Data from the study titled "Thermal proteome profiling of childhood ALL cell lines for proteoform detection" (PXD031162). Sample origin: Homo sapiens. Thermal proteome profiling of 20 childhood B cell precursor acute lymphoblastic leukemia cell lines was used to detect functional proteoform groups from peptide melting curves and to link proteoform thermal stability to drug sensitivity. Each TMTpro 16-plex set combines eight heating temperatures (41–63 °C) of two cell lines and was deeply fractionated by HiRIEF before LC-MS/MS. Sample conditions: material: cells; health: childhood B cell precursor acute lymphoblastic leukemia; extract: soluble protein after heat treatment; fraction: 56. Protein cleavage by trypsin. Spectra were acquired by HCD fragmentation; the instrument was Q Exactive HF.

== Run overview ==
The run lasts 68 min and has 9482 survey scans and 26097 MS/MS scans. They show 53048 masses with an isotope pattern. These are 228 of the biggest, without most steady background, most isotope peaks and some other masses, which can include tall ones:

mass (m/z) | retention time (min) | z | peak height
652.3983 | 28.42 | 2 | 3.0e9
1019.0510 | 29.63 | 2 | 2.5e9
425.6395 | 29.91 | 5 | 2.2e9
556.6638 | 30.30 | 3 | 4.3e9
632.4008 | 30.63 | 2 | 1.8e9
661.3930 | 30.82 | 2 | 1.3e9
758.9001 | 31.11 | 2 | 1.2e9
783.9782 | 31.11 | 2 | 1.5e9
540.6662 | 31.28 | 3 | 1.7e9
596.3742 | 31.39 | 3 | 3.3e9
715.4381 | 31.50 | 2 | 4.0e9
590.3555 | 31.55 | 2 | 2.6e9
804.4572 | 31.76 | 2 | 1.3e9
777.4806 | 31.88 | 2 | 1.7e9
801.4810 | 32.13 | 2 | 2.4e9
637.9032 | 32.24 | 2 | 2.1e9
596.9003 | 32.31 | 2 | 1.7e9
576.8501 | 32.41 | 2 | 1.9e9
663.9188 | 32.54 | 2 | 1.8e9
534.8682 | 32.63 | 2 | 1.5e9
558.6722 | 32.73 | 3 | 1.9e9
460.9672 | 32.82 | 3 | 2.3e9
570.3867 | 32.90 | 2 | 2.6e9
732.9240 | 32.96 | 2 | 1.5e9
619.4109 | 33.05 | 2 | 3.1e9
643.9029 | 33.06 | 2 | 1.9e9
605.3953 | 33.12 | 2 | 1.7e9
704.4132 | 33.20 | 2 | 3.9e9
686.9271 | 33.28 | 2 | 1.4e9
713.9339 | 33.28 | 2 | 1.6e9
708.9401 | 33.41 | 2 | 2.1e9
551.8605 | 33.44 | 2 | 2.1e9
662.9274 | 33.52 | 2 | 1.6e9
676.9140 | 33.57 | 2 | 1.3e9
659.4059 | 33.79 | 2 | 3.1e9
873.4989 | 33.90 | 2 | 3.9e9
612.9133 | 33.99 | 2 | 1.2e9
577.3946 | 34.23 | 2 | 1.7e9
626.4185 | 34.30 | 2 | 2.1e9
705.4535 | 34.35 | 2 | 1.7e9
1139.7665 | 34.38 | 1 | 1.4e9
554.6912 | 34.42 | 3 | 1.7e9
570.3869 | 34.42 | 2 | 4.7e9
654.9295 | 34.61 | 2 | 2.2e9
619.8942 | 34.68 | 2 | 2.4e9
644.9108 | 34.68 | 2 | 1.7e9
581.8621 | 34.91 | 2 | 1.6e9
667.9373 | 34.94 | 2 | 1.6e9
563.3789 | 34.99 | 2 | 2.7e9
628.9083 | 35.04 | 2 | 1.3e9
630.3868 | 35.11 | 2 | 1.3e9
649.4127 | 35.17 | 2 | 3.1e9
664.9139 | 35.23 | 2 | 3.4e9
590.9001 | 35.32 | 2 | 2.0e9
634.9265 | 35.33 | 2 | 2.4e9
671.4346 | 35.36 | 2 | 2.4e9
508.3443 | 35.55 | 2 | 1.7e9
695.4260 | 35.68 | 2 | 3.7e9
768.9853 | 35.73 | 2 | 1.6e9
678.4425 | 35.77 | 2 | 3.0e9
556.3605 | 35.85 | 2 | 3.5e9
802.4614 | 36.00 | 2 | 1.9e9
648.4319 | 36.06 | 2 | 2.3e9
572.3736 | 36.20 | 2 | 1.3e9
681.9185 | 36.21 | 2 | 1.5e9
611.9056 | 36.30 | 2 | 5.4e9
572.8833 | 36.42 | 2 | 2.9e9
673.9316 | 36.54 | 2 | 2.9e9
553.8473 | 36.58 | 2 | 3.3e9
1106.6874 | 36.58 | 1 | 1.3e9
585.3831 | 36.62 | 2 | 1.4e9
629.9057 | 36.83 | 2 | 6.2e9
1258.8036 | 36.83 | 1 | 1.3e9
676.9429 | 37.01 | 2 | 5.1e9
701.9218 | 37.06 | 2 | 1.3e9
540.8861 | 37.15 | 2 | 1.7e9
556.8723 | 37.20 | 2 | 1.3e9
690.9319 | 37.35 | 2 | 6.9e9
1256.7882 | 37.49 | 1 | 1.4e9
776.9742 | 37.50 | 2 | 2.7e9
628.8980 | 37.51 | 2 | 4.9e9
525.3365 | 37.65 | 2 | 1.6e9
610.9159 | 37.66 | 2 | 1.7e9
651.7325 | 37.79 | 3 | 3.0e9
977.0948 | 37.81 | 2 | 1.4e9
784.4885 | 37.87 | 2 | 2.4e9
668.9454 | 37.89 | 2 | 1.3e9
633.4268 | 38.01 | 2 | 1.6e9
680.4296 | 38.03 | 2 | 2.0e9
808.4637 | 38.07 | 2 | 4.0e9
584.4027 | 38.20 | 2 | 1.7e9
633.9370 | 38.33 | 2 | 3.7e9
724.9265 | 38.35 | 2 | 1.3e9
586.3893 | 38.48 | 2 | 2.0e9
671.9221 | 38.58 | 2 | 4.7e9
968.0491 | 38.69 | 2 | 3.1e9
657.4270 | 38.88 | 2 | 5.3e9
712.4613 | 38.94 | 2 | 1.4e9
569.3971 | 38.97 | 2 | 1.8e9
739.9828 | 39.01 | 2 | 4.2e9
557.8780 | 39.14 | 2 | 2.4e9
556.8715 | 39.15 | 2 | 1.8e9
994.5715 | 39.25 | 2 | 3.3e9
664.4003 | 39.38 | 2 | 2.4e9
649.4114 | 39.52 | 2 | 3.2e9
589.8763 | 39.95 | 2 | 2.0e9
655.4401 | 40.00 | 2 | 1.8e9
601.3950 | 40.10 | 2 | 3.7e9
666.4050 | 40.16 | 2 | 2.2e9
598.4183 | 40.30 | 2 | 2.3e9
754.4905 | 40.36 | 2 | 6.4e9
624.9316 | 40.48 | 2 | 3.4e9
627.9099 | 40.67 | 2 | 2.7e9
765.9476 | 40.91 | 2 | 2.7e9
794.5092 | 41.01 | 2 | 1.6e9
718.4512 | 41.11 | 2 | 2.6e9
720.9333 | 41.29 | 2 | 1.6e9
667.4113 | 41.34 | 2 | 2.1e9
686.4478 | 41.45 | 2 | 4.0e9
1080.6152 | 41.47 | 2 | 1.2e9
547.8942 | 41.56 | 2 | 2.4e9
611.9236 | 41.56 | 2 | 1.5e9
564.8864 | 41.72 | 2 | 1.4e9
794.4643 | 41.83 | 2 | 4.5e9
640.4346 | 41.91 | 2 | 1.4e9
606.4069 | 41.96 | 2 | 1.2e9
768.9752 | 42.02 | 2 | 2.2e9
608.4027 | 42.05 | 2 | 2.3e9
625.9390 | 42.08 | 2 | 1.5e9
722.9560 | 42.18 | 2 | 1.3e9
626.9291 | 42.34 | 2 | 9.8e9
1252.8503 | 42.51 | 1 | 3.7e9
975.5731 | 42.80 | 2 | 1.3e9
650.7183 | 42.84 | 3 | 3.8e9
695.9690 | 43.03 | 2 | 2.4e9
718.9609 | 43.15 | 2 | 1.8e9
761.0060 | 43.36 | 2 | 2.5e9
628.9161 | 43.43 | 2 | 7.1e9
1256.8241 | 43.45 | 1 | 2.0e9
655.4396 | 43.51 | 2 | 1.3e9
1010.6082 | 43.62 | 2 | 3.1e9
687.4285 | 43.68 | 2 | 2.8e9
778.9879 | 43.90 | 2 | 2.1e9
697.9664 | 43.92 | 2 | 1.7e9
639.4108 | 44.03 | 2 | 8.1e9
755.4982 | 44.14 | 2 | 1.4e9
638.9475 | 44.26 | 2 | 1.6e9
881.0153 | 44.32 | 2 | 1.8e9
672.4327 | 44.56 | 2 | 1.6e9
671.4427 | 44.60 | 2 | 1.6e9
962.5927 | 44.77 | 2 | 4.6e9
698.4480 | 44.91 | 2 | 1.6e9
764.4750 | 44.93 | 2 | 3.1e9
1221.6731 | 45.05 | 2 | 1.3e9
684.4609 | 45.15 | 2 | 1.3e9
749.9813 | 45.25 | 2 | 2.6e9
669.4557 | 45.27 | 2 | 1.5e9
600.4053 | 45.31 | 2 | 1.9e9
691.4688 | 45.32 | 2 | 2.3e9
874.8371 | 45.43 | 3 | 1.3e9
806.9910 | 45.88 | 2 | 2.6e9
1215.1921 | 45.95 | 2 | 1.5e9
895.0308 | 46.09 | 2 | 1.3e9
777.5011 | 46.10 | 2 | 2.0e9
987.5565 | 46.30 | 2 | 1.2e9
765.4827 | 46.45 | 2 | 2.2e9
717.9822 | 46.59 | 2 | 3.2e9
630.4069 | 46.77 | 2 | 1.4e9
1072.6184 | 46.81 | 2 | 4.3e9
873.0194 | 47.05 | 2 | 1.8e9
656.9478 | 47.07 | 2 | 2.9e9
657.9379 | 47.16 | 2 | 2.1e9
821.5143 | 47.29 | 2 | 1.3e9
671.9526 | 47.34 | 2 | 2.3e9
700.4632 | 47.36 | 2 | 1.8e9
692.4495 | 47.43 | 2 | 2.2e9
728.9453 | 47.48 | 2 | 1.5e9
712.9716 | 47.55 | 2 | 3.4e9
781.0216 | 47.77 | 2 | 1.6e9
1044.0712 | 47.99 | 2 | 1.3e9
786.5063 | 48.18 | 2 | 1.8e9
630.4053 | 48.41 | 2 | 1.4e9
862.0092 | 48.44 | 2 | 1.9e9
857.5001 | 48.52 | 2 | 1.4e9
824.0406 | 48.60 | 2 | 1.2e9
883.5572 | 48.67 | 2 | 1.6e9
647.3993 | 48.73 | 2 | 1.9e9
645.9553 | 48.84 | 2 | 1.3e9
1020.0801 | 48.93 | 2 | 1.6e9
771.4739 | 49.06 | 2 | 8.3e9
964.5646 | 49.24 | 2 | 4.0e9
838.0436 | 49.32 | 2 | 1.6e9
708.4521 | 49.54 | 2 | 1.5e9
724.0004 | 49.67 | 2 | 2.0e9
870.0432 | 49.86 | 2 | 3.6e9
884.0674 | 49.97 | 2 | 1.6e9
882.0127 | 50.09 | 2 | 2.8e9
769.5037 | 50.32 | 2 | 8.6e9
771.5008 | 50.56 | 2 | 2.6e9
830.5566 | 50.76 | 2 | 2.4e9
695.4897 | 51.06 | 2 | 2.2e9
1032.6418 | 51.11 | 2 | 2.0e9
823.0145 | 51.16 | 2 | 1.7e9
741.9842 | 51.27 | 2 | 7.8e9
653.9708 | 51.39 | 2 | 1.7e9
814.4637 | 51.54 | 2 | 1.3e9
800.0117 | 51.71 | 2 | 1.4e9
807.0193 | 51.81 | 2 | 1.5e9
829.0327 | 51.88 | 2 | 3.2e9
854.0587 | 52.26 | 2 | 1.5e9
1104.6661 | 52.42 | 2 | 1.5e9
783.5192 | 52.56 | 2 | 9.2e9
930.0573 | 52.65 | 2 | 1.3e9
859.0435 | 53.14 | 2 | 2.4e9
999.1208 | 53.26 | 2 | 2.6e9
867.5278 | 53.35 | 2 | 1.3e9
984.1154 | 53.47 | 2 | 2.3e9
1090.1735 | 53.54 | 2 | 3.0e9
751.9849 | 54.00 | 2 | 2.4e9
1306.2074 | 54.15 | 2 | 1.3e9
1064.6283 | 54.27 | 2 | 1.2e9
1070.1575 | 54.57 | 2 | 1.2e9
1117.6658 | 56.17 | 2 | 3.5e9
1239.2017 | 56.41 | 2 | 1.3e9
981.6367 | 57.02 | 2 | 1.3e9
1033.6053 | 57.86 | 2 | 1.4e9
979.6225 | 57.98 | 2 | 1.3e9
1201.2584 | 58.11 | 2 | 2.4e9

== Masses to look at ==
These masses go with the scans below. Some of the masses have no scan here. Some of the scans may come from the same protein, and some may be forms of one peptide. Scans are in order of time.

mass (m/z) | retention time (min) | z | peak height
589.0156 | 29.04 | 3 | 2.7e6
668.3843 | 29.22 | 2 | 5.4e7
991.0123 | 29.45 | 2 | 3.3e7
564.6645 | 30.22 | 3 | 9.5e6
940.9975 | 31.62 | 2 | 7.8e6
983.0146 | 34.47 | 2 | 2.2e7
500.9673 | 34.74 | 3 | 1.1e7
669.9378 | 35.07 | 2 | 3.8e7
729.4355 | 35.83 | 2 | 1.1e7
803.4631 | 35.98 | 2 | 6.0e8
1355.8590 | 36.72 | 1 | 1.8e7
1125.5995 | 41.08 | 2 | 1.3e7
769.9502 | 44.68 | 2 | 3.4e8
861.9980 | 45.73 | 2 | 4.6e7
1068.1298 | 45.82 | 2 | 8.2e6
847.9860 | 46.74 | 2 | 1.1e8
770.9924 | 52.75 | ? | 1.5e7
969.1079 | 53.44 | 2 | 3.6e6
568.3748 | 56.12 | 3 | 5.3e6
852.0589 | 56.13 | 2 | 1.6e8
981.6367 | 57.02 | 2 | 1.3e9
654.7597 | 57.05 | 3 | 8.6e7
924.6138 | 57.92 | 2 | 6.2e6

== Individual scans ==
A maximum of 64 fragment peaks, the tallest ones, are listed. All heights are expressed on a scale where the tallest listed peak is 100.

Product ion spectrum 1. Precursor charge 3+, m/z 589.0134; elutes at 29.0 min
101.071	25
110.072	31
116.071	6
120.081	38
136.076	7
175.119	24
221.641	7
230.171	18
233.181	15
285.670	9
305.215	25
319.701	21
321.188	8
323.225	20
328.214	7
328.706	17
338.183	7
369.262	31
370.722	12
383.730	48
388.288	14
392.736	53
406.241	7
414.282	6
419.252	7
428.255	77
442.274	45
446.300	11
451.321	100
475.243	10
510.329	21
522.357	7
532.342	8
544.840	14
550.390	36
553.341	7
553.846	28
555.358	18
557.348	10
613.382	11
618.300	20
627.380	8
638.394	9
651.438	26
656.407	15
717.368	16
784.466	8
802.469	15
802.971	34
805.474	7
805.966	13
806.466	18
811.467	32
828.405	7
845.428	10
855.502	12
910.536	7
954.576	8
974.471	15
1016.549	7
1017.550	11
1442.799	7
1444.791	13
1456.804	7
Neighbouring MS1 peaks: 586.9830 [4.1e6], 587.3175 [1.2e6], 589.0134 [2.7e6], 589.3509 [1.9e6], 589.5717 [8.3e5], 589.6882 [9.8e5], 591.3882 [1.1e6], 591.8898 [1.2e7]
Fragment matches:
| m/z | ion |
|---|---|
| 101.071 | imm Q |
| 110.072 | imm H |
| 221.641 | b1^2+ |
| 305.215 | whole tag |
| 319.701 | b3-H2O^2+ |
| 328.706 | b3^2+ |
| 383.730 | b4-H2O^2+ |
| 392.736 | b4^2+ |
| 406.241 | y4^2+ |
| 414.282 | a1 |
| 419.252 | b5-H2O^2+ |
| 428.255 | b5^2+ |
| 442.274 | b1 |
| 451.321 | y1 |
| 550.390 | y2 |
| 555.358 | b2 |
| 638.394 | b3-H2O |
| 651.438 | y3 |
| 656.407 | b3 |
| 784.466 | b4 |
| 811.467 | y4 |
| 855.502 | b5 |
| 910.536 | y5 |
| 954.576 | b6 |
Peptide call: (+304.21)-HLTQAVC(+57.02)TVK(+304.21)
Match probability: 0.99

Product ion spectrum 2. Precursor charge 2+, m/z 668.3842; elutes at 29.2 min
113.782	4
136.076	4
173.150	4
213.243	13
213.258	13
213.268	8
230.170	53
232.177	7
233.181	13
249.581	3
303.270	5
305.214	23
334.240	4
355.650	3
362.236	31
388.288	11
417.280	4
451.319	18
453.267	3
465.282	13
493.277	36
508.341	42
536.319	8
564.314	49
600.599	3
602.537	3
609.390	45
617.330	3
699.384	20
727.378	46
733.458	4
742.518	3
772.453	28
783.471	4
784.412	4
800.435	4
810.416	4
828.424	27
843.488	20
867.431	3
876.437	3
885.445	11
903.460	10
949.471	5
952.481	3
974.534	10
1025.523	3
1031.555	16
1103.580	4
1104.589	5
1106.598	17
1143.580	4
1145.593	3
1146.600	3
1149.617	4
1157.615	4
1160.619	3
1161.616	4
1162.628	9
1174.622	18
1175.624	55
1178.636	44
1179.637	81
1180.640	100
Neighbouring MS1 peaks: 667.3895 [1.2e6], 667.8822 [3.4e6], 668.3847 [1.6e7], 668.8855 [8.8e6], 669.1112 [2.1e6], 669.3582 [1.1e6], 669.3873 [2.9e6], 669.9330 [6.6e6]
Fragment matches:
| m/z | ion |
|---|---|
| 136.076 | imm Y |
| 305.214 | whole tag |
| 334.240 | a1 |
| 362.236 | b1 |
| 451.319 | y1 |
| 465.282 | a2 |
| 493.277 | b2 |
| 508.341 | y2 |
| 536.319 | a3 |
| 564.314 | b3 |
| 609.390 | y3 |
| 699.384 | a4 |
| 727.378 | b4 |
| 772.453 | y4 |
| 800.435 | a5 |
| 810.416 | b5-H2O |
| 828.424 | b5 |
| 843.488 | y5 |
| 867.431 | b6-H2O |
| 885.445 | b6 |
| 974.534 | y6 |
Peptide call: (+304.21)-GMAYTGK(+304.21)
Match probability: 0.99

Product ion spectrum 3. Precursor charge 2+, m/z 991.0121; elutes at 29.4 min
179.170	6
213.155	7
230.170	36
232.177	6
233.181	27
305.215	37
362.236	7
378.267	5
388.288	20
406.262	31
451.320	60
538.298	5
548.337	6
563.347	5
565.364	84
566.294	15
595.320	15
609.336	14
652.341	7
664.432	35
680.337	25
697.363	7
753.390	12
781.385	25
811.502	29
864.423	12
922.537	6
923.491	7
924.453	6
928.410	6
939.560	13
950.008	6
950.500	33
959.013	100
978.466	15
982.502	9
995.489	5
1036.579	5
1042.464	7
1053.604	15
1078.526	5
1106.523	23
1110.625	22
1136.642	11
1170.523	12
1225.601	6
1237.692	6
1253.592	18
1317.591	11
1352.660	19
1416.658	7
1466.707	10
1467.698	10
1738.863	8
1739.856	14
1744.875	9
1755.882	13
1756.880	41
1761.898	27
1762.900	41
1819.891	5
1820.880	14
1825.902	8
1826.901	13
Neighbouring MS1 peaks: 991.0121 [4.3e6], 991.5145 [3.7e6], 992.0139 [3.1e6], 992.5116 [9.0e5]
Fragment matches:
| m/z | ion |
|---|---|
| 305.215 | whole tag |
| 378.267 | a1 |
| 406.262 | b1 |
| 451.320 | y1 |
| 538.298 | a2 |
| 548.337 | y2-NH3 |
| 565.364 | y2 |
| 566.294 | b2 |
| 652.341 | a3 |
| 664.432 | y3 |
| 680.337 | b3 |
| 753.390 | a4 |
| 781.385 | b4 |
| 811.502 | y4 |
| 864.423 | b5-CH4SO |
| 922.537 | y5-NH3 |
| 939.560 | y5 |
| 959.013 | prec-CH4SO^2+ |
| 978.466 | b6-CH4SO |
| 982.502 | prec-NH3^2+ |
| 1036.579 | y6-NH3 |
| 1042.464 | b6 |
| 1053.604 | y6 |
| 1106.523 | b7-CH4SO |
| 1136.642 | y7-CH4SO |
| 1170.523 | b7 |
| 1237.692 | y8-CH4SO |
| 1253.592 | b8-CH4SO |
| 1317.591 | b8 |
| 1352.660 | b9-CH4SO |
| 1416.658 | b9 |
| 1466.707 | b10-CH4SO |
| 1467.698 | b10-CH4SO M+1 |
Peptide call: (+304.21)-TC(+57.02)NTM(+15.99)NQFVNK(+304.21)
Match probability: 0.99

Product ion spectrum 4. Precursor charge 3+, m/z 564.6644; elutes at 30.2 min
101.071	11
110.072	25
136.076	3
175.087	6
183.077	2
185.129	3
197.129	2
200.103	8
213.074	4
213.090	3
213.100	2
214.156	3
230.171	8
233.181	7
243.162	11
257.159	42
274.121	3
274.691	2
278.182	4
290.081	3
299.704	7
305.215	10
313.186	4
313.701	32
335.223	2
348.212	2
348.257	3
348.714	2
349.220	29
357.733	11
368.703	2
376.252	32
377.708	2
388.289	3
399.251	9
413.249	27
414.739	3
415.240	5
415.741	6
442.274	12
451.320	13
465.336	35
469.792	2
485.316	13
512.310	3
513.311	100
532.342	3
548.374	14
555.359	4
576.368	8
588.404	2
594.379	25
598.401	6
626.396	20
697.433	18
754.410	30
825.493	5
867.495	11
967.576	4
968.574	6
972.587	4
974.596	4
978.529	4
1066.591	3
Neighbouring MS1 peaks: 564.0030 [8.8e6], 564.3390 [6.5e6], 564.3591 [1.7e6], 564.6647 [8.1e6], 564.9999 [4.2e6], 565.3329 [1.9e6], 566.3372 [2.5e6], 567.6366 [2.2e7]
Fragment matches:
| m/z | ion |
|---|---|
| 101.071 | imm Q |
| 110.072 | imm H |
| 185.129 | internal IA |
| 200.103 | internal AQ |
| 257.159 | b2^2+ |
| 274.121 | internal LC(+57.02) |
| 305.215 | whole tag |
| 313.186 | internal IAQ |
| 313.701 | b3^2+ |
| 348.257 | a1 |
| 349.220 | b4^2+ |
| 368.703 | y3-H2O^2+ |
| 376.252 | b1 |
| 377.708 | y3^2+ |
| 413.249 | b5^2+ |
| 451.320 | y1 |
| 469.792 | b6^2+ |
| 485.316 | a2 |
| 513.311 | b2 |
| 576.368 | y2-H2O |
| 594.379 | y2 |
| 598.401 | a3 |
| 626.396 | b3 |
| 697.433 | b4 |
| 754.410 | y3 |
| 825.493 | b5 |
| 867.495 | y4 |
| 978.529 | y5-NH3 |
| 1066.591 | y6 |
Peptide call: (+304.21)-AHIAQLC(+57.02)E(+14.02)K(+304.21)
Match probability: 0.90

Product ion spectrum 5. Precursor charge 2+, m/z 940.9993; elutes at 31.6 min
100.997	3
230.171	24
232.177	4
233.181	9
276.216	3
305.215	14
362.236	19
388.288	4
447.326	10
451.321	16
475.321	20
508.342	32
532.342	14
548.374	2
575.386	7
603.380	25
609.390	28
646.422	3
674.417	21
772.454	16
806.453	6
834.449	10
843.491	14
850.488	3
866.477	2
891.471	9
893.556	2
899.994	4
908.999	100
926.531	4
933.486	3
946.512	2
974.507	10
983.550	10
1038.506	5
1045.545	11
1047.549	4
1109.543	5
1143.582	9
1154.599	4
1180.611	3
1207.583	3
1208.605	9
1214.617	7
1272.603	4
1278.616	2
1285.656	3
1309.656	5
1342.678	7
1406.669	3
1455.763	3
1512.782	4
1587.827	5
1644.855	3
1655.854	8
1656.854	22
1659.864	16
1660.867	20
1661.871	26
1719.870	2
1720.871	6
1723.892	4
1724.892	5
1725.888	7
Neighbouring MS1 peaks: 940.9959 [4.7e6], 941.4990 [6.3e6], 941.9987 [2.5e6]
Compared with scan 2, this peptide measures about 545.23 Da heavier. Recurring here: that scan's b1, y1, y2, y3, y4 and y5. Moved by the same mass: that scan's b2 to 1038.506 (b8 here), b3 to 1109.543 (b9 here), b4 to 1272.603 (b10 here).
Fragment matches:
| m/z | ion |
|---|---|
| 305.215 | whole tag |
| 362.236 | b1 |
| 447.326 | a2 |
| 451.321 | y1 |
| 475.321 | b2 |
| 508.342 | y2 |
| 532.342 | b3 |
| 575.386 | a4 |
| 603.380 | b4 |
| 609.390 | y3 |
| 646.422 | a5 |
| 674.417 | b5 |
| 772.454 | y4 |
| 806.453 | a6 |
| 834.449 | b6 |
| 843.491 | y5 |
| 891.471 | b7 |
| 908.999 | prec-CH4SO^2+ |
| 926.531 | y6-CH4SO |
| 974.507 | b8-CH4SO |
| 983.550 | y7-CH4SO |
| 1038.506 | b8 |
| 1045.545 | b9-CH4SO |
| 1047.549 | y7 |
| 1109.543 | b9 |
| 1143.582 | y8-CH4SO |
| 1207.583 | y8 |
| 1208.605 | b10-CH4SO |
| 1214.617 | y9-CH4SO |
| 1272.603 | b10 |
| 1278.616 | y9 |
| 1285.656 | y10-CH4SO |
| 1309.656 | b11-CH4SO |
| 1342.678 | y11-CH4SO |
| 1406.669 | y11 |
| 1455.763 | y12-CH4SO |
Peptide call: (+304.21)-GLGAAC(+57.02)GM(+15.99)AYTGK(+304.21)
Match probability: 0.99

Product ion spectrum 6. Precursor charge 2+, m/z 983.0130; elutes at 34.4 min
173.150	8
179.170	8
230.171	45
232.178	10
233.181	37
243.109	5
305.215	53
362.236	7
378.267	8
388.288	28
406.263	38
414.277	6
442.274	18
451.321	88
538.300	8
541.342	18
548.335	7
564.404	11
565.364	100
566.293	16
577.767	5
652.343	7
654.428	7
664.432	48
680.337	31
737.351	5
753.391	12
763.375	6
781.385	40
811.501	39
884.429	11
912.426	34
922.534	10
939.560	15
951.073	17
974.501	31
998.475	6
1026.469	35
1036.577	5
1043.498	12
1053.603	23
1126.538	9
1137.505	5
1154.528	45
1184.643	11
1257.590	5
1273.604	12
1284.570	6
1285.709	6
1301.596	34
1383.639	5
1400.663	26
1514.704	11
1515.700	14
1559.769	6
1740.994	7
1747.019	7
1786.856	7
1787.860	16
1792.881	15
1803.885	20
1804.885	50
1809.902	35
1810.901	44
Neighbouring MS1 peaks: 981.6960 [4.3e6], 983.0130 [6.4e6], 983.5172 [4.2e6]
Compared with scan 3, this peptide measures about 16.00 Da lighter. Recurring here: scan 3's b3, b4, y1, y2, y3, y4, y5 and y6. Shifted by that mass: scan 3's b6 to 1026.469, b7 to 1154.528, b8 to 1301.596, b9 to 1400.663.
Fragment matches:
| m/z | ion |
|---|---|
| 243.109 | internal NQ |
| 305.215 | whole tag |
| 378.267 | a1 |
| 406.263 | b1 |
| 451.321 | y1 |
| 538.300 | a2 |
| 548.335 | y2-NH3 |
| 565.364 | y2 |
| 566.293 | b2 |
| 652.343 | a3 |
| 664.432 | y3 |
| 680.337 | b3 |
| 753.391 | a4 |
| 763.375 | b4-H2O |
| 781.385 | b4 |
| 811.501 | y4 |
| 884.429 | a5 |
| 912.426 | b5 |
| 922.534 | y5-NH3 |
| 939.560 | y5 |
| 974.501 | prec-NH3^2+ |
| 998.475 | a6 |
| 1026.469 | b6 |
| 1036.577 | y6-NH3 |
| 1053.603 | y6 |
| 1126.538 | a7 |
| 1137.505 | b7-NH3 |
| 1154.528 | b7 |
| 1184.643 | y7 |
| 1273.604 | a8 |
| 1284.570 | b8-NH3 |
| 1301.596 | b8 |
| 1383.639 | b9-NH3 |
| 1400.663 | b9 |
| 1514.704 | b10 |
| 1515.700 | b10 M+1 |
| 1559.769 | y10 |
Peptide call: (+304.21)-TC(+57.02)NTMNQFVNK(+304.21)
Match probability: 0.99

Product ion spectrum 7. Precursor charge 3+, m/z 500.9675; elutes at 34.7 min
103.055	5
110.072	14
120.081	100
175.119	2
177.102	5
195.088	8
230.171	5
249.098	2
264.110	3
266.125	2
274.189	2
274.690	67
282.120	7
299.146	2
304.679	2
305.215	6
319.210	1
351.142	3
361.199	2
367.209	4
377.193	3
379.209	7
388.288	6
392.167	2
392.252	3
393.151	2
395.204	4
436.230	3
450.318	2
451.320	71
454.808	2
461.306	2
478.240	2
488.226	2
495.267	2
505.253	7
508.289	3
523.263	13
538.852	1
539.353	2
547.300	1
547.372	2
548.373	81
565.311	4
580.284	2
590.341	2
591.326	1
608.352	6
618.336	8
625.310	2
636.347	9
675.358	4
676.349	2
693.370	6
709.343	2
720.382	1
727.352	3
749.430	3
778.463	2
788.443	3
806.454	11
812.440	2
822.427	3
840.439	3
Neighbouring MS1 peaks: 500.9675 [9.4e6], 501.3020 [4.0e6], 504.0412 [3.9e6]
Fragment matches:
| m/z | ion |
|---|---|
| 110.072 | imm H |
| 120.081 | imm F |
| 195.088 | internal HG |
| 264.110 | internal HGS-H2O |
| 266.125 | internal QH |
| 274.690 | y2^2+ |
| 282.120 | internal HGS |
| 305.215 | whole tag |
| 361.199 | b3-H2O |
| 379.209 | b3 |
| 395.204 | internal HGSI |
| 436.230 | b4 |
| 451.320 | y1 |
| 495.267 | a5 |
| 505.253 | b5-H2O |
| 523.263 | b5 |
| 548.373 | y2 |
| 608.352 | a6 |
| 618.336 | b6-H2O |
| 636.347 | b6 |
| 749.430 | b7 |
| 778.463 | a8 |
| 788.443 | b8-H2O |
| 806.454 | b8 |
Peptide call: LQHGSILGFPK(+304.21)
Match probability: 0.99

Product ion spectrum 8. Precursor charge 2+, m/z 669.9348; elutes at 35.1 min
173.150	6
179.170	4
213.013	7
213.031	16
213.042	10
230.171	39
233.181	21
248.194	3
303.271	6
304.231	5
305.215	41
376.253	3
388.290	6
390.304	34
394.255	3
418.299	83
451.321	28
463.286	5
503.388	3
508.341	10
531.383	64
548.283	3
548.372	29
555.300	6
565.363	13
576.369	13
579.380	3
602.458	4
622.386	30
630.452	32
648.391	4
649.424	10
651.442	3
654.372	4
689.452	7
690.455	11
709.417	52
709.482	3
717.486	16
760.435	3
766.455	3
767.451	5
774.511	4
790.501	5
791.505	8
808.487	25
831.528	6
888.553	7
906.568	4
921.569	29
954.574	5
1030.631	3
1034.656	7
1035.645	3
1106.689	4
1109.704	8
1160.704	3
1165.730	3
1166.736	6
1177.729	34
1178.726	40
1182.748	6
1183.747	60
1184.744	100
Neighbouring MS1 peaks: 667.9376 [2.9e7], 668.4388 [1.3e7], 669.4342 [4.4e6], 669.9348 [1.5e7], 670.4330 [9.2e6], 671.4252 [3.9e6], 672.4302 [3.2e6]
Fragment matches:
| m/z | ion |
|---|---|
| 305.215 | whole tag |
| 390.304 | a1 |
| 418.299 | b1 |
| 451.321 | y1 |
| 503.388 | a2 |
| 508.341 | y2 |
| 531.383 | b2 |
| 565.363 | y3 |
| 602.458 | a3 |
| 622.386 | y4 |
| 630.452 | b3 |
| 709.417 | y5 |
| 717.486 | b4 |
| 774.511 | b5 |
| 808.487 | y6 |
| 831.528 | b6 |
| 888.553 | b7 |
| 921.569 | y7 |
Peptide call: (+304.21)-ILVSGGGK(+304.21)
Match probability: 0.99

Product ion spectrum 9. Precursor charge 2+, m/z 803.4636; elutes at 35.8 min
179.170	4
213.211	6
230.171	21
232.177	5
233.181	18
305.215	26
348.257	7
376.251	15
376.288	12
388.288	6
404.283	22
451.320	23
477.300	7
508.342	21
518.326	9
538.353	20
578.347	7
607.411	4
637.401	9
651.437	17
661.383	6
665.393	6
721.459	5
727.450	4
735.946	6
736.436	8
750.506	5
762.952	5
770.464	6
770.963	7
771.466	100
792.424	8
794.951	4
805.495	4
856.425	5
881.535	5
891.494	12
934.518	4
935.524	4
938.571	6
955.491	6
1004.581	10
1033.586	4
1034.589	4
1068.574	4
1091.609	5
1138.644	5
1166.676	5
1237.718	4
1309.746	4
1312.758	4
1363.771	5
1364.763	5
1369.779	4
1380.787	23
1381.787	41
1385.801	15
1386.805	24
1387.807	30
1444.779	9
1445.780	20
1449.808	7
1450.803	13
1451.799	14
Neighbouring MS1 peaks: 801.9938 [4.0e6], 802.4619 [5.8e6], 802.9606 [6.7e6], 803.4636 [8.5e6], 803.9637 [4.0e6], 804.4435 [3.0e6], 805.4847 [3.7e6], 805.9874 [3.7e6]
Fragment matches:
| m/z | ion |
|---|---|
| 305.215 | whole tag |
| 348.257 | a1 |
| 376.251 | b1 |
| 451.320 | y1 |
| 477.300 | b2 |
| 538.353 | y2 |
| 578.347 | b3 |
| 651.437 | y3 |
| 661.383 | b4-CH4SO |
| 750.506 | y4 |
| 771.466 | prec-CH4SO^2+ |
| 792.424 | b5-CH4SO |
| 794.951 | prec-NH3^2+ |
| 856.425 | b5 |
| 891.494 | b6-CH4SO |
| 955.491 | b6 |
| 1004.581 | b7-CH4SO |
| 1068.574 | b7 |
| 1091.609 | b8-CH4SO |
| 1166.676 | y8-CH4SO |
Peptide call: (+304.21)-ATTM(+15.99)MVLSK(+304.21)
Match probability: 0.90
Competing matches: (+304.21)-ATTMM(+15.99)VLSK(+304.21) (confidence 0.10)

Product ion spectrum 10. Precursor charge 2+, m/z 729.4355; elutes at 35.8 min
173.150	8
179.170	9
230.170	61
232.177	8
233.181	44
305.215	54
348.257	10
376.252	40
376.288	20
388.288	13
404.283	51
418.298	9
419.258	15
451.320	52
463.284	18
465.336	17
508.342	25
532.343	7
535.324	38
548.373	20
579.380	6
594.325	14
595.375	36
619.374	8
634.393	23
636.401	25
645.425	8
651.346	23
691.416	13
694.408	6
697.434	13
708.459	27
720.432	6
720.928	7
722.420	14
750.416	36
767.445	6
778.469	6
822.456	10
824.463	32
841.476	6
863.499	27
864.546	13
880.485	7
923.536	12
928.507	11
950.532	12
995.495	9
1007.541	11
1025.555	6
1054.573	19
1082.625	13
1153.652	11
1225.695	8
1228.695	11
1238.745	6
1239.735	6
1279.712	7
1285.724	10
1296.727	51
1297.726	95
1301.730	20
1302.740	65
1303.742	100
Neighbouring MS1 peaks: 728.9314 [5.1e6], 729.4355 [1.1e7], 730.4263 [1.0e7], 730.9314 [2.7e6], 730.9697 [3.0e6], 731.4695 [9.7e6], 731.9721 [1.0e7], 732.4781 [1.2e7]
Fragment matches:
| m/z | ion |
|---|---|
| 305.215 | whole tag |
| 348.257 | a1 |
| 376.252 | b1 |
| 451.320 | y1 |
| 463.284 | b2 |
| 508.342 | y2 |
| 594.325 | b3 |
| 595.375 | y3 |
| 651.346 | b4 |
| 708.459 | y4 |
| 720.432 | prec-H2O^2+ |
| 720.928 | prec-NH3^2+ |
| 722.420 | a5 |
| 750.416 | b5 |
| 863.499 | b6 |
| 864.546 | y6 |
| 950.532 | b7 |
| 1082.625 | y8 |
Peptide call: (+304.21)-ASMGVLSGK(+304.21)
Match probability: 0.99

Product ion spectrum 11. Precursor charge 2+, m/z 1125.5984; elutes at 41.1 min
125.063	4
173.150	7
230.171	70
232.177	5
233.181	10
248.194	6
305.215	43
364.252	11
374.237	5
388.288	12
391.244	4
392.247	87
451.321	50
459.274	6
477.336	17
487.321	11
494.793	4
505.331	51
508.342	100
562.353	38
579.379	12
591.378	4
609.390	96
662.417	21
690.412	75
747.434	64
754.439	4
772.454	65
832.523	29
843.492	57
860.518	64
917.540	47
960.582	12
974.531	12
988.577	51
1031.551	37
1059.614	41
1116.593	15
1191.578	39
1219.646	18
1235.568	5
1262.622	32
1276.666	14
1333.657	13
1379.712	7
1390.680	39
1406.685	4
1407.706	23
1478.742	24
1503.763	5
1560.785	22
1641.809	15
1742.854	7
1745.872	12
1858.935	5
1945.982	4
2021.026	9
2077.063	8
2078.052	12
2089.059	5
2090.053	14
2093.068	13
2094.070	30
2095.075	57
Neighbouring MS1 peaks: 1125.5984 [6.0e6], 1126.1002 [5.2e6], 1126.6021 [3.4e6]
Compared with scan 2, the neutral mass is about 914.43 Da heavier. The peaks in common include scan 2's y1, y2, y3, y4, y5 and y6. Shifted by that mass: scan 2's b1 to 1276.666 (b11 here), b2 to 1407.706 (b12 here), b3 to 1478.742 (b13 here), b4 to 1641.809 (b14 here), b5 to 1742.854 (b15 here).
Fragment matches:
| m/z | ion |
|---|---|
| 305.215 | whole tag |
| 364.252 | a1 |
| 392.247 | b1 |
| 451.321 | y1 |
| 477.336 | a2 |
| 487.321 | b2-H2O |
| 505.331 | b2 |
| 508.342 | y2 |
| 562.353 | b3 |
| 591.378 | y3-H2O |
| 609.390 | y3 |
| 662.417 | a4 |
| 690.412 | b4 |
| 747.434 | b5 |
| 754.439 | y4-H2O |
| 772.454 | y4 |
| 832.523 | a6 |
| 843.492 | y5 |
| 860.518 | b6 |
| 917.540 | b7 |
| 960.582 | a8 |
| 974.531 | y6 |
| 988.577 | b8 |
| 1031.551 | y7 |
| 1059.614 | b9 |
| 1116.593 | prec-H2O^2+ |
| 1191.578 | y8 |
| 1219.646 | b10 |
| 1262.622 | y9 |
| 1276.666 | b11 |
| 1333.657 | y10 |
| 1379.712 | a12 |
| 1390.680 | y11 |
| 1407.706 | b12 |
| 1478.742 | b13 |
| 1503.763 | y12 |
| 1560.785 | y13 |
| 1641.809 | b14 |
| 1742.854 | b15 |
| 1745.872 | y15 |
| 1858.935 | y16 |
Peptide call: (+304.21)-SLGQGLGAAC(+57.02)GMAYTGK(+304.21)
Match probability: 0.99

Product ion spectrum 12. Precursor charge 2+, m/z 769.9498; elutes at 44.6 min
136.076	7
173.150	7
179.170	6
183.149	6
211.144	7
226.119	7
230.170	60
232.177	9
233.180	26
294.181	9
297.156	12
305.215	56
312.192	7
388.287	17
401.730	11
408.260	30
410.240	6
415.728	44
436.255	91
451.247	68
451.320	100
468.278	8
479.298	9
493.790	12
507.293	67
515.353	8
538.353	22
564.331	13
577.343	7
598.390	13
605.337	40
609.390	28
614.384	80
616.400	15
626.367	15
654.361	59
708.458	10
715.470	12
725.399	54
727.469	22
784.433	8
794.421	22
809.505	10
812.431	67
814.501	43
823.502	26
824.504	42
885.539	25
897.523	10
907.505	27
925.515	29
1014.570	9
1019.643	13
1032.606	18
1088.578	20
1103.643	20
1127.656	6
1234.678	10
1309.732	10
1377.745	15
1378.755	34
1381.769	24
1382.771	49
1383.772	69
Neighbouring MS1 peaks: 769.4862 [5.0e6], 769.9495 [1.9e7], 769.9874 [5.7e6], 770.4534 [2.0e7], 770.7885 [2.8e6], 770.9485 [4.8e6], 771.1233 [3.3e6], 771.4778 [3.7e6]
Fragment matches:
| m/z | ion |
|---|---|
| 136.076 | imm Y |
| 305.215 | whole tag |
| 408.260 | a1 |
| 436.255 | b1 |
| 451.320 | y1 |
| 479.298 | a2 |
| 507.293 | b2 |
| 614.384 | y2 |
| 626.367 | a3 |
| 654.361 | b3 |
| 725.399 | b4 |
| 727.469 | y3 |
| 784.433 | a5 |
| 794.421 | b5-H2O |
| 812.431 | b5 |
| 814.501 | y4 |
| 885.539 | y5 |
| 897.523 | a6 |
| 907.505 | b6-H2O |
| 925.515 | b6 |
| 1032.606 | y6 |
| 1088.578 | b7 |
| 1103.643 | y7 |
Peptide call: (+304.21)-MAFASIYK(+304.21)
Match probability: 0.99

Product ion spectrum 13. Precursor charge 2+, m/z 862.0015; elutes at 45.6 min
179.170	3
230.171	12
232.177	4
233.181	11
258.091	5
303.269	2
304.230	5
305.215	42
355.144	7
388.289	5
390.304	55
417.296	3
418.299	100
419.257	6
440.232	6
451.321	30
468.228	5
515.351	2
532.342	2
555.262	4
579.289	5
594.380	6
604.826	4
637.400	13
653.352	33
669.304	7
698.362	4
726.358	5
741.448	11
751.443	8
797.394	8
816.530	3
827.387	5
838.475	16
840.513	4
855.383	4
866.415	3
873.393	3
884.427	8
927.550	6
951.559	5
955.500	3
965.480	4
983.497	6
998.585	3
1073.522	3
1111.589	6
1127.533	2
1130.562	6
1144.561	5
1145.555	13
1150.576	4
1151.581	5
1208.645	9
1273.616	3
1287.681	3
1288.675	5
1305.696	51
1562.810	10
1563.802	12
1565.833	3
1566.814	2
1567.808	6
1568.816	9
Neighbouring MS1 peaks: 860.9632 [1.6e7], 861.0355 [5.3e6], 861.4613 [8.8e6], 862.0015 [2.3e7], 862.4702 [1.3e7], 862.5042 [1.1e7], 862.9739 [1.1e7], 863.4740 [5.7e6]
Fragment matches:
| m/z | ion |
|---|---|
| 258.091 | internal PC(+57.02) |
| 305.215 | whole tag |
| 355.144 | internal PPC(+57.02) |
| 390.304 | a1 |
| 418.299 | b1 |
| 451.321 | y1 |
| 468.228 | internal PPC(+57.02)I |
| 515.351 | b2 |
| 555.262 | internal PPC(+57.02)IS |
| 604.826 | y7^2+ |
| 637.400 | y2 |
| 653.352 | y8^2+ |
| 669.304 | internal PPC(+57.02)ISN |
| 751.443 | y3 |
| 838.475 | y4 |
| 951.559 | y5 |
| 1111.589 | y6 |
| 1208.645 | y7 |
| 1287.681 | y8-H2O |
| 1288.675 | y8-NH3 |
| 1305.696 | y8 |
Peptide call: (+304.21)-IPPC(+57.02)ISNWK(+304.21)
Match probability: 0.99

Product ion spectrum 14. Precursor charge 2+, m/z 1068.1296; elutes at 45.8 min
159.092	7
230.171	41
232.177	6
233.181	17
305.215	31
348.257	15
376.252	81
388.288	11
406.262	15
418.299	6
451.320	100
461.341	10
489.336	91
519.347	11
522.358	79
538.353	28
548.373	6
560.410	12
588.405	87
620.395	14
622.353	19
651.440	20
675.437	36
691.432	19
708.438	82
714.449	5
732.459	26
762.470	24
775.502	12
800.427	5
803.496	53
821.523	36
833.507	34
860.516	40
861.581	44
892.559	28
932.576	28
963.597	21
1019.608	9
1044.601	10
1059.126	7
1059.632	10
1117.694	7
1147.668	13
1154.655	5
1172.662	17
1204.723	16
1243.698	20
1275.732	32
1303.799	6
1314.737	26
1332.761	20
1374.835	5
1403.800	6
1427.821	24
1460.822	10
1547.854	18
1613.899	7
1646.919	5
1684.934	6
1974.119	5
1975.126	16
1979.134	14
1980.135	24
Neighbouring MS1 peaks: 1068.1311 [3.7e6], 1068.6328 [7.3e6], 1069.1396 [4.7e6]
Fragment matches:
| m/z | ion |
|---|---|
| 159.092 | imm W |
| 305.215 | whole tag |
| 348.257 | a1 |
| 376.252 | b1 |
| 451.320 | y1 |
| 461.341 | a2 |
| 489.336 | b2 |
| 522.358 | y2 |
| 560.410 | a3 |
| 588.405 | b3 |
| 675.437 | b4 |
| 708.438 | y3 |
| 714.449 | b5-H2O |
| 732.459 | b5 |
| 775.502 | a6 |
| 803.496 | b6 |
| 821.523 | y4 |
| 860.516 | b7 |
| 892.559 | y5 |
| 963.597 | y6 |
| 1044.601 | b9 |
| 1059.126 | prec-H2O^2+ |
| 1059.632 | prec-H2O^2+ M+1 |
| 1154.655 | b10-H2O |
| 1172.662 | b10 |
| 1243.698 | b11 |
| 1275.732 | y9 |
| 1314.737 | b12 |
| 1332.761 | y10 |
| 1403.800 | y11 |
| 1427.821 | b13 |
| 1460.822 | y12 |
| 1547.854 | y13 |
| 1613.899 | b14 |
| 1646.919 | y14 |
| 1684.934 | b15 |
Peptide call: (+304.21)-ALVSGAGPSQAALWAK(+304.21)
Match probability: 0.99

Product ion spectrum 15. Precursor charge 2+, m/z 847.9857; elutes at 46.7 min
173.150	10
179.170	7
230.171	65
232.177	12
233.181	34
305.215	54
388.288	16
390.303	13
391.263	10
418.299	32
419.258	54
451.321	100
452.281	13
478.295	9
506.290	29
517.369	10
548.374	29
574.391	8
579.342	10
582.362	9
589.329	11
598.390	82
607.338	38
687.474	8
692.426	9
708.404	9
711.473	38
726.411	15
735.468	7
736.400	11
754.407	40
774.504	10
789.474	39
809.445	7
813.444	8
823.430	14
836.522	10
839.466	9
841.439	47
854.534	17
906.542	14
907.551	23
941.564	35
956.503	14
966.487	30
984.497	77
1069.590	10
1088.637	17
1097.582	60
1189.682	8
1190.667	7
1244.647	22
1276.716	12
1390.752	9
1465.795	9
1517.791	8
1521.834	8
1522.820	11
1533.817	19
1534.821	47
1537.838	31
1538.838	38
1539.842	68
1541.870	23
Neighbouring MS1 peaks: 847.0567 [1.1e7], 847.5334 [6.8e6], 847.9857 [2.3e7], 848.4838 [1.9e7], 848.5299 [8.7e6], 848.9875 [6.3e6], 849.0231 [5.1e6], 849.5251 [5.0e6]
Fragment matches:
| m/z | ion |
|---|---|
| 305.215 | whole tag |
| 391.263 | a1 |
| 419.258 | b1 |
| 451.321 | y1 |
| 478.295 | a2 |
| 506.290 | b2 |
| 579.342 | a3 |
| 589.329 | b3-H2O |
| 598.390 | y2 |
| 607.338 | b3 |
| 711.473 | y3 |
| 726.411 | a4 |
| 736.400 | b4-H2O |
| 754.407 | b4 |
| 813.444 | a5 |
| 823.430 | b5-H2O |
| 836.522 | y4-H2O |
| 839.466 | prec-NH3^2+ |
| 841.439 | b5 |
| 854.534 | y4 |
| 941.564 | y5 |
| 956.503 | a6 |
| 966.487 | b6-H2O |
| 984.497 | b6 |
| 1069.590 | a7 |
| 1088.637 | y6 |
| 1097.582 | b7 |
| 1189.682 | y7 |
| 1244.647 | b8 |
| 1276.716 | y8 |
Peptide call: (+304.21)-NSTFSE(+14.02)IFK(+304.21)
Match probability: 0.90

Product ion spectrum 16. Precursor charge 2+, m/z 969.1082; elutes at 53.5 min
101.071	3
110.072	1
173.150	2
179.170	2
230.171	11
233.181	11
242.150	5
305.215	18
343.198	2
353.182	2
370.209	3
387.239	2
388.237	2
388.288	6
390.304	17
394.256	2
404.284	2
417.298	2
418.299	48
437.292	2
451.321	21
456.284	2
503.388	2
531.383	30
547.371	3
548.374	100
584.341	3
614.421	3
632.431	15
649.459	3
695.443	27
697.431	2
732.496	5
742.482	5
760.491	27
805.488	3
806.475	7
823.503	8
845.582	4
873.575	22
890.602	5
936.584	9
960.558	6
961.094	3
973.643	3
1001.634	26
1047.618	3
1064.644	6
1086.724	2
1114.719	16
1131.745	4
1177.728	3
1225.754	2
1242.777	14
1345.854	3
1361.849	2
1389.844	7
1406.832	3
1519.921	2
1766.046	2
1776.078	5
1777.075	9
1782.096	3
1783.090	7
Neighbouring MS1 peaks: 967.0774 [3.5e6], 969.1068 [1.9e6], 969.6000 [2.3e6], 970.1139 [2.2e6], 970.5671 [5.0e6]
Fragment matches:
| m/z | ion |
|---|---|
| 101.071 | imm Q |
| 242.150 | internal QL |
| 305.215 | whole tag |
| 343.198 | internal ITQ |
| 370.209 | internal QLQ |
| 390.304 | a1 |
| 418.299 | b1 |
| 451.321 | y1 |
| 456.284 | internal ITQL |
| 503.388 | a2 |
| 531.383 | b2 |
| 548.374 | y2 |
| 614.421 | b3-H2O |
| 632.431 | b3 |
| 695.443 | y3 |
| 732.496 | a4 |
| 742.482 | b4-H2O |
| 760.491 | b4 |
| 805.488 | y4-H2O |
| 806.475 | y4-NH3 |
| 823.503 | y4 |
| 845.582 | a5 |
| 873.575 | b5 |
| 936.584 | y5 |
| 973.643 | a6 |
| 1001.634 | b6 |
| 1047.618 | y6-NH3 |
| 1064.644 | y6 |
| 1086.724 | a7 |
| 1114.719 | b7 |
| 1177.728 | y7 |
| 1225.754 | b8-NH3 |
| 1242.777 | b8 |
| 1361.849 | a9 |
| 1389.844 | b9 |
| 1406.832 | y9 |
| 1519.921 | y10 |
Peptide call: (+304.21)-IITQLQLQFPK(+304.21)
Match probability: 0.99

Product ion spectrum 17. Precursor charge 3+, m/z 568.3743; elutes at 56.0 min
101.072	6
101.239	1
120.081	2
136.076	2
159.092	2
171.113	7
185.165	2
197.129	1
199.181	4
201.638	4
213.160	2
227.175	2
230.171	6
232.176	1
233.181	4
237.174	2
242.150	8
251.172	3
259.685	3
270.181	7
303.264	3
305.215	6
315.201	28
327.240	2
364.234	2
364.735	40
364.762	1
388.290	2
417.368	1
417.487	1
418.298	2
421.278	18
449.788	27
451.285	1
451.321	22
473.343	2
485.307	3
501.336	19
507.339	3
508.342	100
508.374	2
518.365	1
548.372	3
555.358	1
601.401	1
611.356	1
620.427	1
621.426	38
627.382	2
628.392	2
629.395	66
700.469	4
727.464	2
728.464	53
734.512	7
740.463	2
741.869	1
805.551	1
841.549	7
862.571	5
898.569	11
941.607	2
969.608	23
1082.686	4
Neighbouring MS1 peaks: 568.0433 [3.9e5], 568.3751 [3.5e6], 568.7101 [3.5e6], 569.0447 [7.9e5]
Fragment matches:
| m/z | ion |
|---|---|
| 101.072 | imm Q |
| 171.113 | internal IG |
| 185.165 | internal VI-CO |
| 199.181 | internal LI-CO |
| 213.160 | internal VI |
| 227.175 | internal LI |
| 242.150 | internal IGA |
| 270.181 | internal VIG |
| 305.215 | whole tag |
| 451.321 | y1 |
| 473.343 | a2 |
| 501.336 | b2 |
| 508.342 | y2 |
| 601.401 | a3 |
| 621.426 | y3 |
| 629.395 | b3 |
| 700.469 | a4 |
| 728.464 | b4 |
| 734.512 | y4 |
| 805.551 | y5 |
| 841.549 | b5 |
| 862.571 | y6 |
| 898.569 | b6 |
| 941.607 | a7 |
| 969.608 | b7 |
| 1082.686 | b8 |
Peptide call: (+304.21)-PVQVIGALIGK(+304.21)
Match probability: 0.99

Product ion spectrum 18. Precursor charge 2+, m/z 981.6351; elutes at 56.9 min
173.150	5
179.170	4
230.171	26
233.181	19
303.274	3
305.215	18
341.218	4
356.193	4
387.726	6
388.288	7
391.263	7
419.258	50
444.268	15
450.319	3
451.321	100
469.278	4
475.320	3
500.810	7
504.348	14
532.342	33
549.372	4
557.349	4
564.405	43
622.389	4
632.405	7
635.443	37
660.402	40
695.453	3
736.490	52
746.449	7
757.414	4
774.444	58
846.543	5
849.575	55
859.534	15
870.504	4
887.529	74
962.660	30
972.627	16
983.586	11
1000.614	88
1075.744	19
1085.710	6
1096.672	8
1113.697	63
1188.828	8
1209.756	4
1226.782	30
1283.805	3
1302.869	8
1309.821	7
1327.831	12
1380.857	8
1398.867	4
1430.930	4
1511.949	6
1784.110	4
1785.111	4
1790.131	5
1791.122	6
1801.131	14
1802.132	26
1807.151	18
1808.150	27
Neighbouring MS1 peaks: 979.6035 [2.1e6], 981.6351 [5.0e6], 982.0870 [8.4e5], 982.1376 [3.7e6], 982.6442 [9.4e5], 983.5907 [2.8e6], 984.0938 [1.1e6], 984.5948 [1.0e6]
Fragment matches:
| m/z | ion |
|---|---|
| 305.215 | whole tag |
| 341.218 | internal NLL |
| 356.193 | internal LQN |
| 391.263 | a1 |
| 419.258 | b1 |
| 451.321 | y1 |
| 469.278 | internal LQNL |
| 504.348 | a2 |
| 532.342 | b2 |
| 564.405 | y2 |
| 632.405 | a3 |
| 635.443 | y3 |
| 660.402 | b3 |
| 736.490 | y4 |
| 746.449 | a4 |
| 757.414 | b4-NH3 |
| 774.444 | b4 |
| 849.575 | y5 |
| 859.534 | a5 |
| 870.504 | b5-NH3 |
| 887.529 | b5 |
| 962.660 | y6 |
| 972.627 | prec-H2O^2+ |
| 983.586 | b6-NH3 |
| 1000.614 | b6 |
| 1075.744 | y7 |
| 1085.710 | a7 |
| 1096.672 | b7-NH3 |
| 1113.697 | b7 |
| 1188.828 | y8 |
| 1209.756 | b8-NH3 |
| 1226.782 | b8 |
| 1302.869 | y9 |
| 1309.821 | b9-H2O |
| 1327.831 | b9 |
| 1380.857 | b10-H2O |
| 1398.867 | b10 |
| 1430.930 | y10 |
| 1511.949 | b11 |
Peptide call: (+304.21)-NLQNLLILTAIK(+304.21)
Match probability: 0.99

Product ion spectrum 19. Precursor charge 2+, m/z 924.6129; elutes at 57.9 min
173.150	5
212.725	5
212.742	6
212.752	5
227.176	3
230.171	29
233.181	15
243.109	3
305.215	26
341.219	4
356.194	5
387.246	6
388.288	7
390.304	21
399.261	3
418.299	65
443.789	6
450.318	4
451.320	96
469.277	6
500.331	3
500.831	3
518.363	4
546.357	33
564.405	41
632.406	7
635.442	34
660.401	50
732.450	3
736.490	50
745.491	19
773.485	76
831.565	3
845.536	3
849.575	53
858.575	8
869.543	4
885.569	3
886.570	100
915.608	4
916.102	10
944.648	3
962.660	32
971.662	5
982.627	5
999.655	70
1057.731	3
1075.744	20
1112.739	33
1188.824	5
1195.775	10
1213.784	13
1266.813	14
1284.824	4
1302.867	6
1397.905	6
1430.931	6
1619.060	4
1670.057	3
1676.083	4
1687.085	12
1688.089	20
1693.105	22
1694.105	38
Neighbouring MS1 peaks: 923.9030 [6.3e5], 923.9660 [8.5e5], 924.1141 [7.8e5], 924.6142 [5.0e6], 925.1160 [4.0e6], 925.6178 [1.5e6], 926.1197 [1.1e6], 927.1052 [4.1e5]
Compared with scan 18, the neutral mass is about 114.04 Da lighter. Shared peaks include scan 18's y3, y4, y5, y6, y7, y8, y9 and y10. Moved by the same mass: that scan's b2 to 418.299 (b1 here), b3 to 546.357 (b2 here), b4 to 660.401 (b3 here), b5 to 773.485 (b4 here), b6 to 886.570 (b5 here).
Fragment matches:
| m/z | ion |
|---|---|
| 227.176 | internal LL |
| 243.109 | internal QN |
| 305.215 | whole tag |
| 341.219 | internal NLL |
| 356.194 | internal QNL |
| 390.304 | a1 |
| 399.261 | internal ILTA |
| 418.299 | b1 |
| 451.320 | y1 |
| 469.277 | internal QNLL |
| 518.363 | a2 |
| 546.357 | b2 |
| 564.405 | y2 |
| 632.406 | a3 |
| 635.442 | y3 |
| 660.401 | b3 |
| 736.490 | y4 |
| 745.491 | a4 |
| 773.485 | b4 |
| 831.565 | y5-H2O |
| 849.575 | y5 |
| 858.575 | a5 |
| 869.543 | b5-NH3 |
| 886.570 | b5 |
| 915.608 | prec-H2O^2+ |
| 916.102 | prec-NH3^2+ |
| 944.648 | y6-H2O |
| 962.660 | y6 |
| 971.662 | a6 |
| 982.627 | b6-NH3 |
| 999.655 | b6 |
| 1057.731 | y7-H2O |
| 1075.744 | y7 |
| 1112.739 | b7 |
| 1188.824 | y8 |
| 1195.775 | b8-H2O |
| 1213.784 | b8 |
| 1266.813 | b9-H2O |
| 1284.824 | b9 |
| 1302.867 | y9 |
| 1397.905 | b10 |
| 1430.931 | y10 |
Peptide call: (+304.21)-LQNLLILTAIK(+304.21)
Match probability: 0.99

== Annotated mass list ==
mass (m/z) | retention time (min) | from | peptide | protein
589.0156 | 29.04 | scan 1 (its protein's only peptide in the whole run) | (+304.21)-HLTQAVC(+57.02)TVK(+304.21) | OSBPL1A (rests on one peptide)
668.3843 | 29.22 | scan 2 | (+304.21)-GMAYTGK(+304.21) | TKT (or a close relative)
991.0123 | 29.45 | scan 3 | (+304.21)-TC(+57.02)NTM(+15.99)NQFVNK(+304.21) | COPS6
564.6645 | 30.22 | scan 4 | (+304.21)-AHIAQLC(+57.02)E(+14.02)K(+304.21) | CLTC (or a close relative)
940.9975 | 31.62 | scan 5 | (+304.21)-GLGAAC(+57.02)GM(+15.99)AYTGK(+304.21) | TKT
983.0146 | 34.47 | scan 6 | (+304.21)-TC(+57.02)NTMNQFVNK(+304.21) | COPS6
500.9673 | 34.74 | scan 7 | LQHGSILGFPK(+304.21) | GLUD2 (or a close relative)
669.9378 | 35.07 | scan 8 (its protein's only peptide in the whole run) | (+304.21)-ILVSGGGK(+304.21) | GPT2 (rests on one peptide)
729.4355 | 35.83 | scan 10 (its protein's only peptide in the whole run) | (+304.21)-ASMGVLSGK(+304.21) | TP53BP1 (rests on one peptide)
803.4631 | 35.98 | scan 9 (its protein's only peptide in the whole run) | (+304.21)-ATTM(+15.99)MVLSK(+304.21) (site uncertain) | NARS2 (rests on one peptide)
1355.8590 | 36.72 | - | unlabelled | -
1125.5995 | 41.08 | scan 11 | (+304.21)-SLGQGLGAAC(+57.02)GMAYTGK(+304.21) | TKT
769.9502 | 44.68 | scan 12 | (+304.21)-MAFASIYK(+304.21) | TKT
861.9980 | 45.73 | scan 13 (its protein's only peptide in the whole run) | (+304.21)-IPPC(+57.02)ISNWK(+304.21) | SNW1 (rests on one peptide)
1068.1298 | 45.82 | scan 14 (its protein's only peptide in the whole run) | (+304.21)-ALVSGAGPSQAALWAK(+304.21) | QPRT (rests on one peptide)
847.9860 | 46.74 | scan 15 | (+304.21)-NSTFSE(+14.02)IFK(+304.21) | TKT
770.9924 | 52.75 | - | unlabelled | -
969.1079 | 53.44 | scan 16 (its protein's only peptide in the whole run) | (+304.21)-IITQLQLQFPK(+304.21) | GPATCH3 (rests on one peptide)
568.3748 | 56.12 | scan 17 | (+304.21)-PVQVIGALIGK(+304.21) | COPS6
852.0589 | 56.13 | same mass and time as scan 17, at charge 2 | (+304.21)-PVQVIGALIGK(+304.21) | COPS6
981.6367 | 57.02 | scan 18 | (+304.21)-NLQNLLILTAIK(+304.21) | CLTC (or a close relative)
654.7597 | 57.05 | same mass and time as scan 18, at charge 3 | (+304.21)-NLQNLLILTAIK(+304.21) | CLTC (or a close relative)
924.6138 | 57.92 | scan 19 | (+304.21)-LQNLLILTAIK(+304.21) | CLTC (or a close relative)

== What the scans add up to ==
- Scans 2, 5, 11, 12 and 15: 5 peptides of Transketolase (TKT, P29401). These scans cover residues 124-140, 167-174 and 344-352 of its 623 residues. 1 of the peptides could also come from a close relative.
- Scans 3, 6 and 17: 2 peptides of COP9 signalosome complex subunit 6 (COPS6, Q7L5N1). These scans cover residues 65-75 and 298-308 of its 327 residues.
- Scans 4, 18 and 19: 3 peptides of Clathrin heavy chain 1 (CLTC, Q00610). These scans cover residues 611-619 and 1023-1034 of its 1675 residues. Each could also come from a close relative.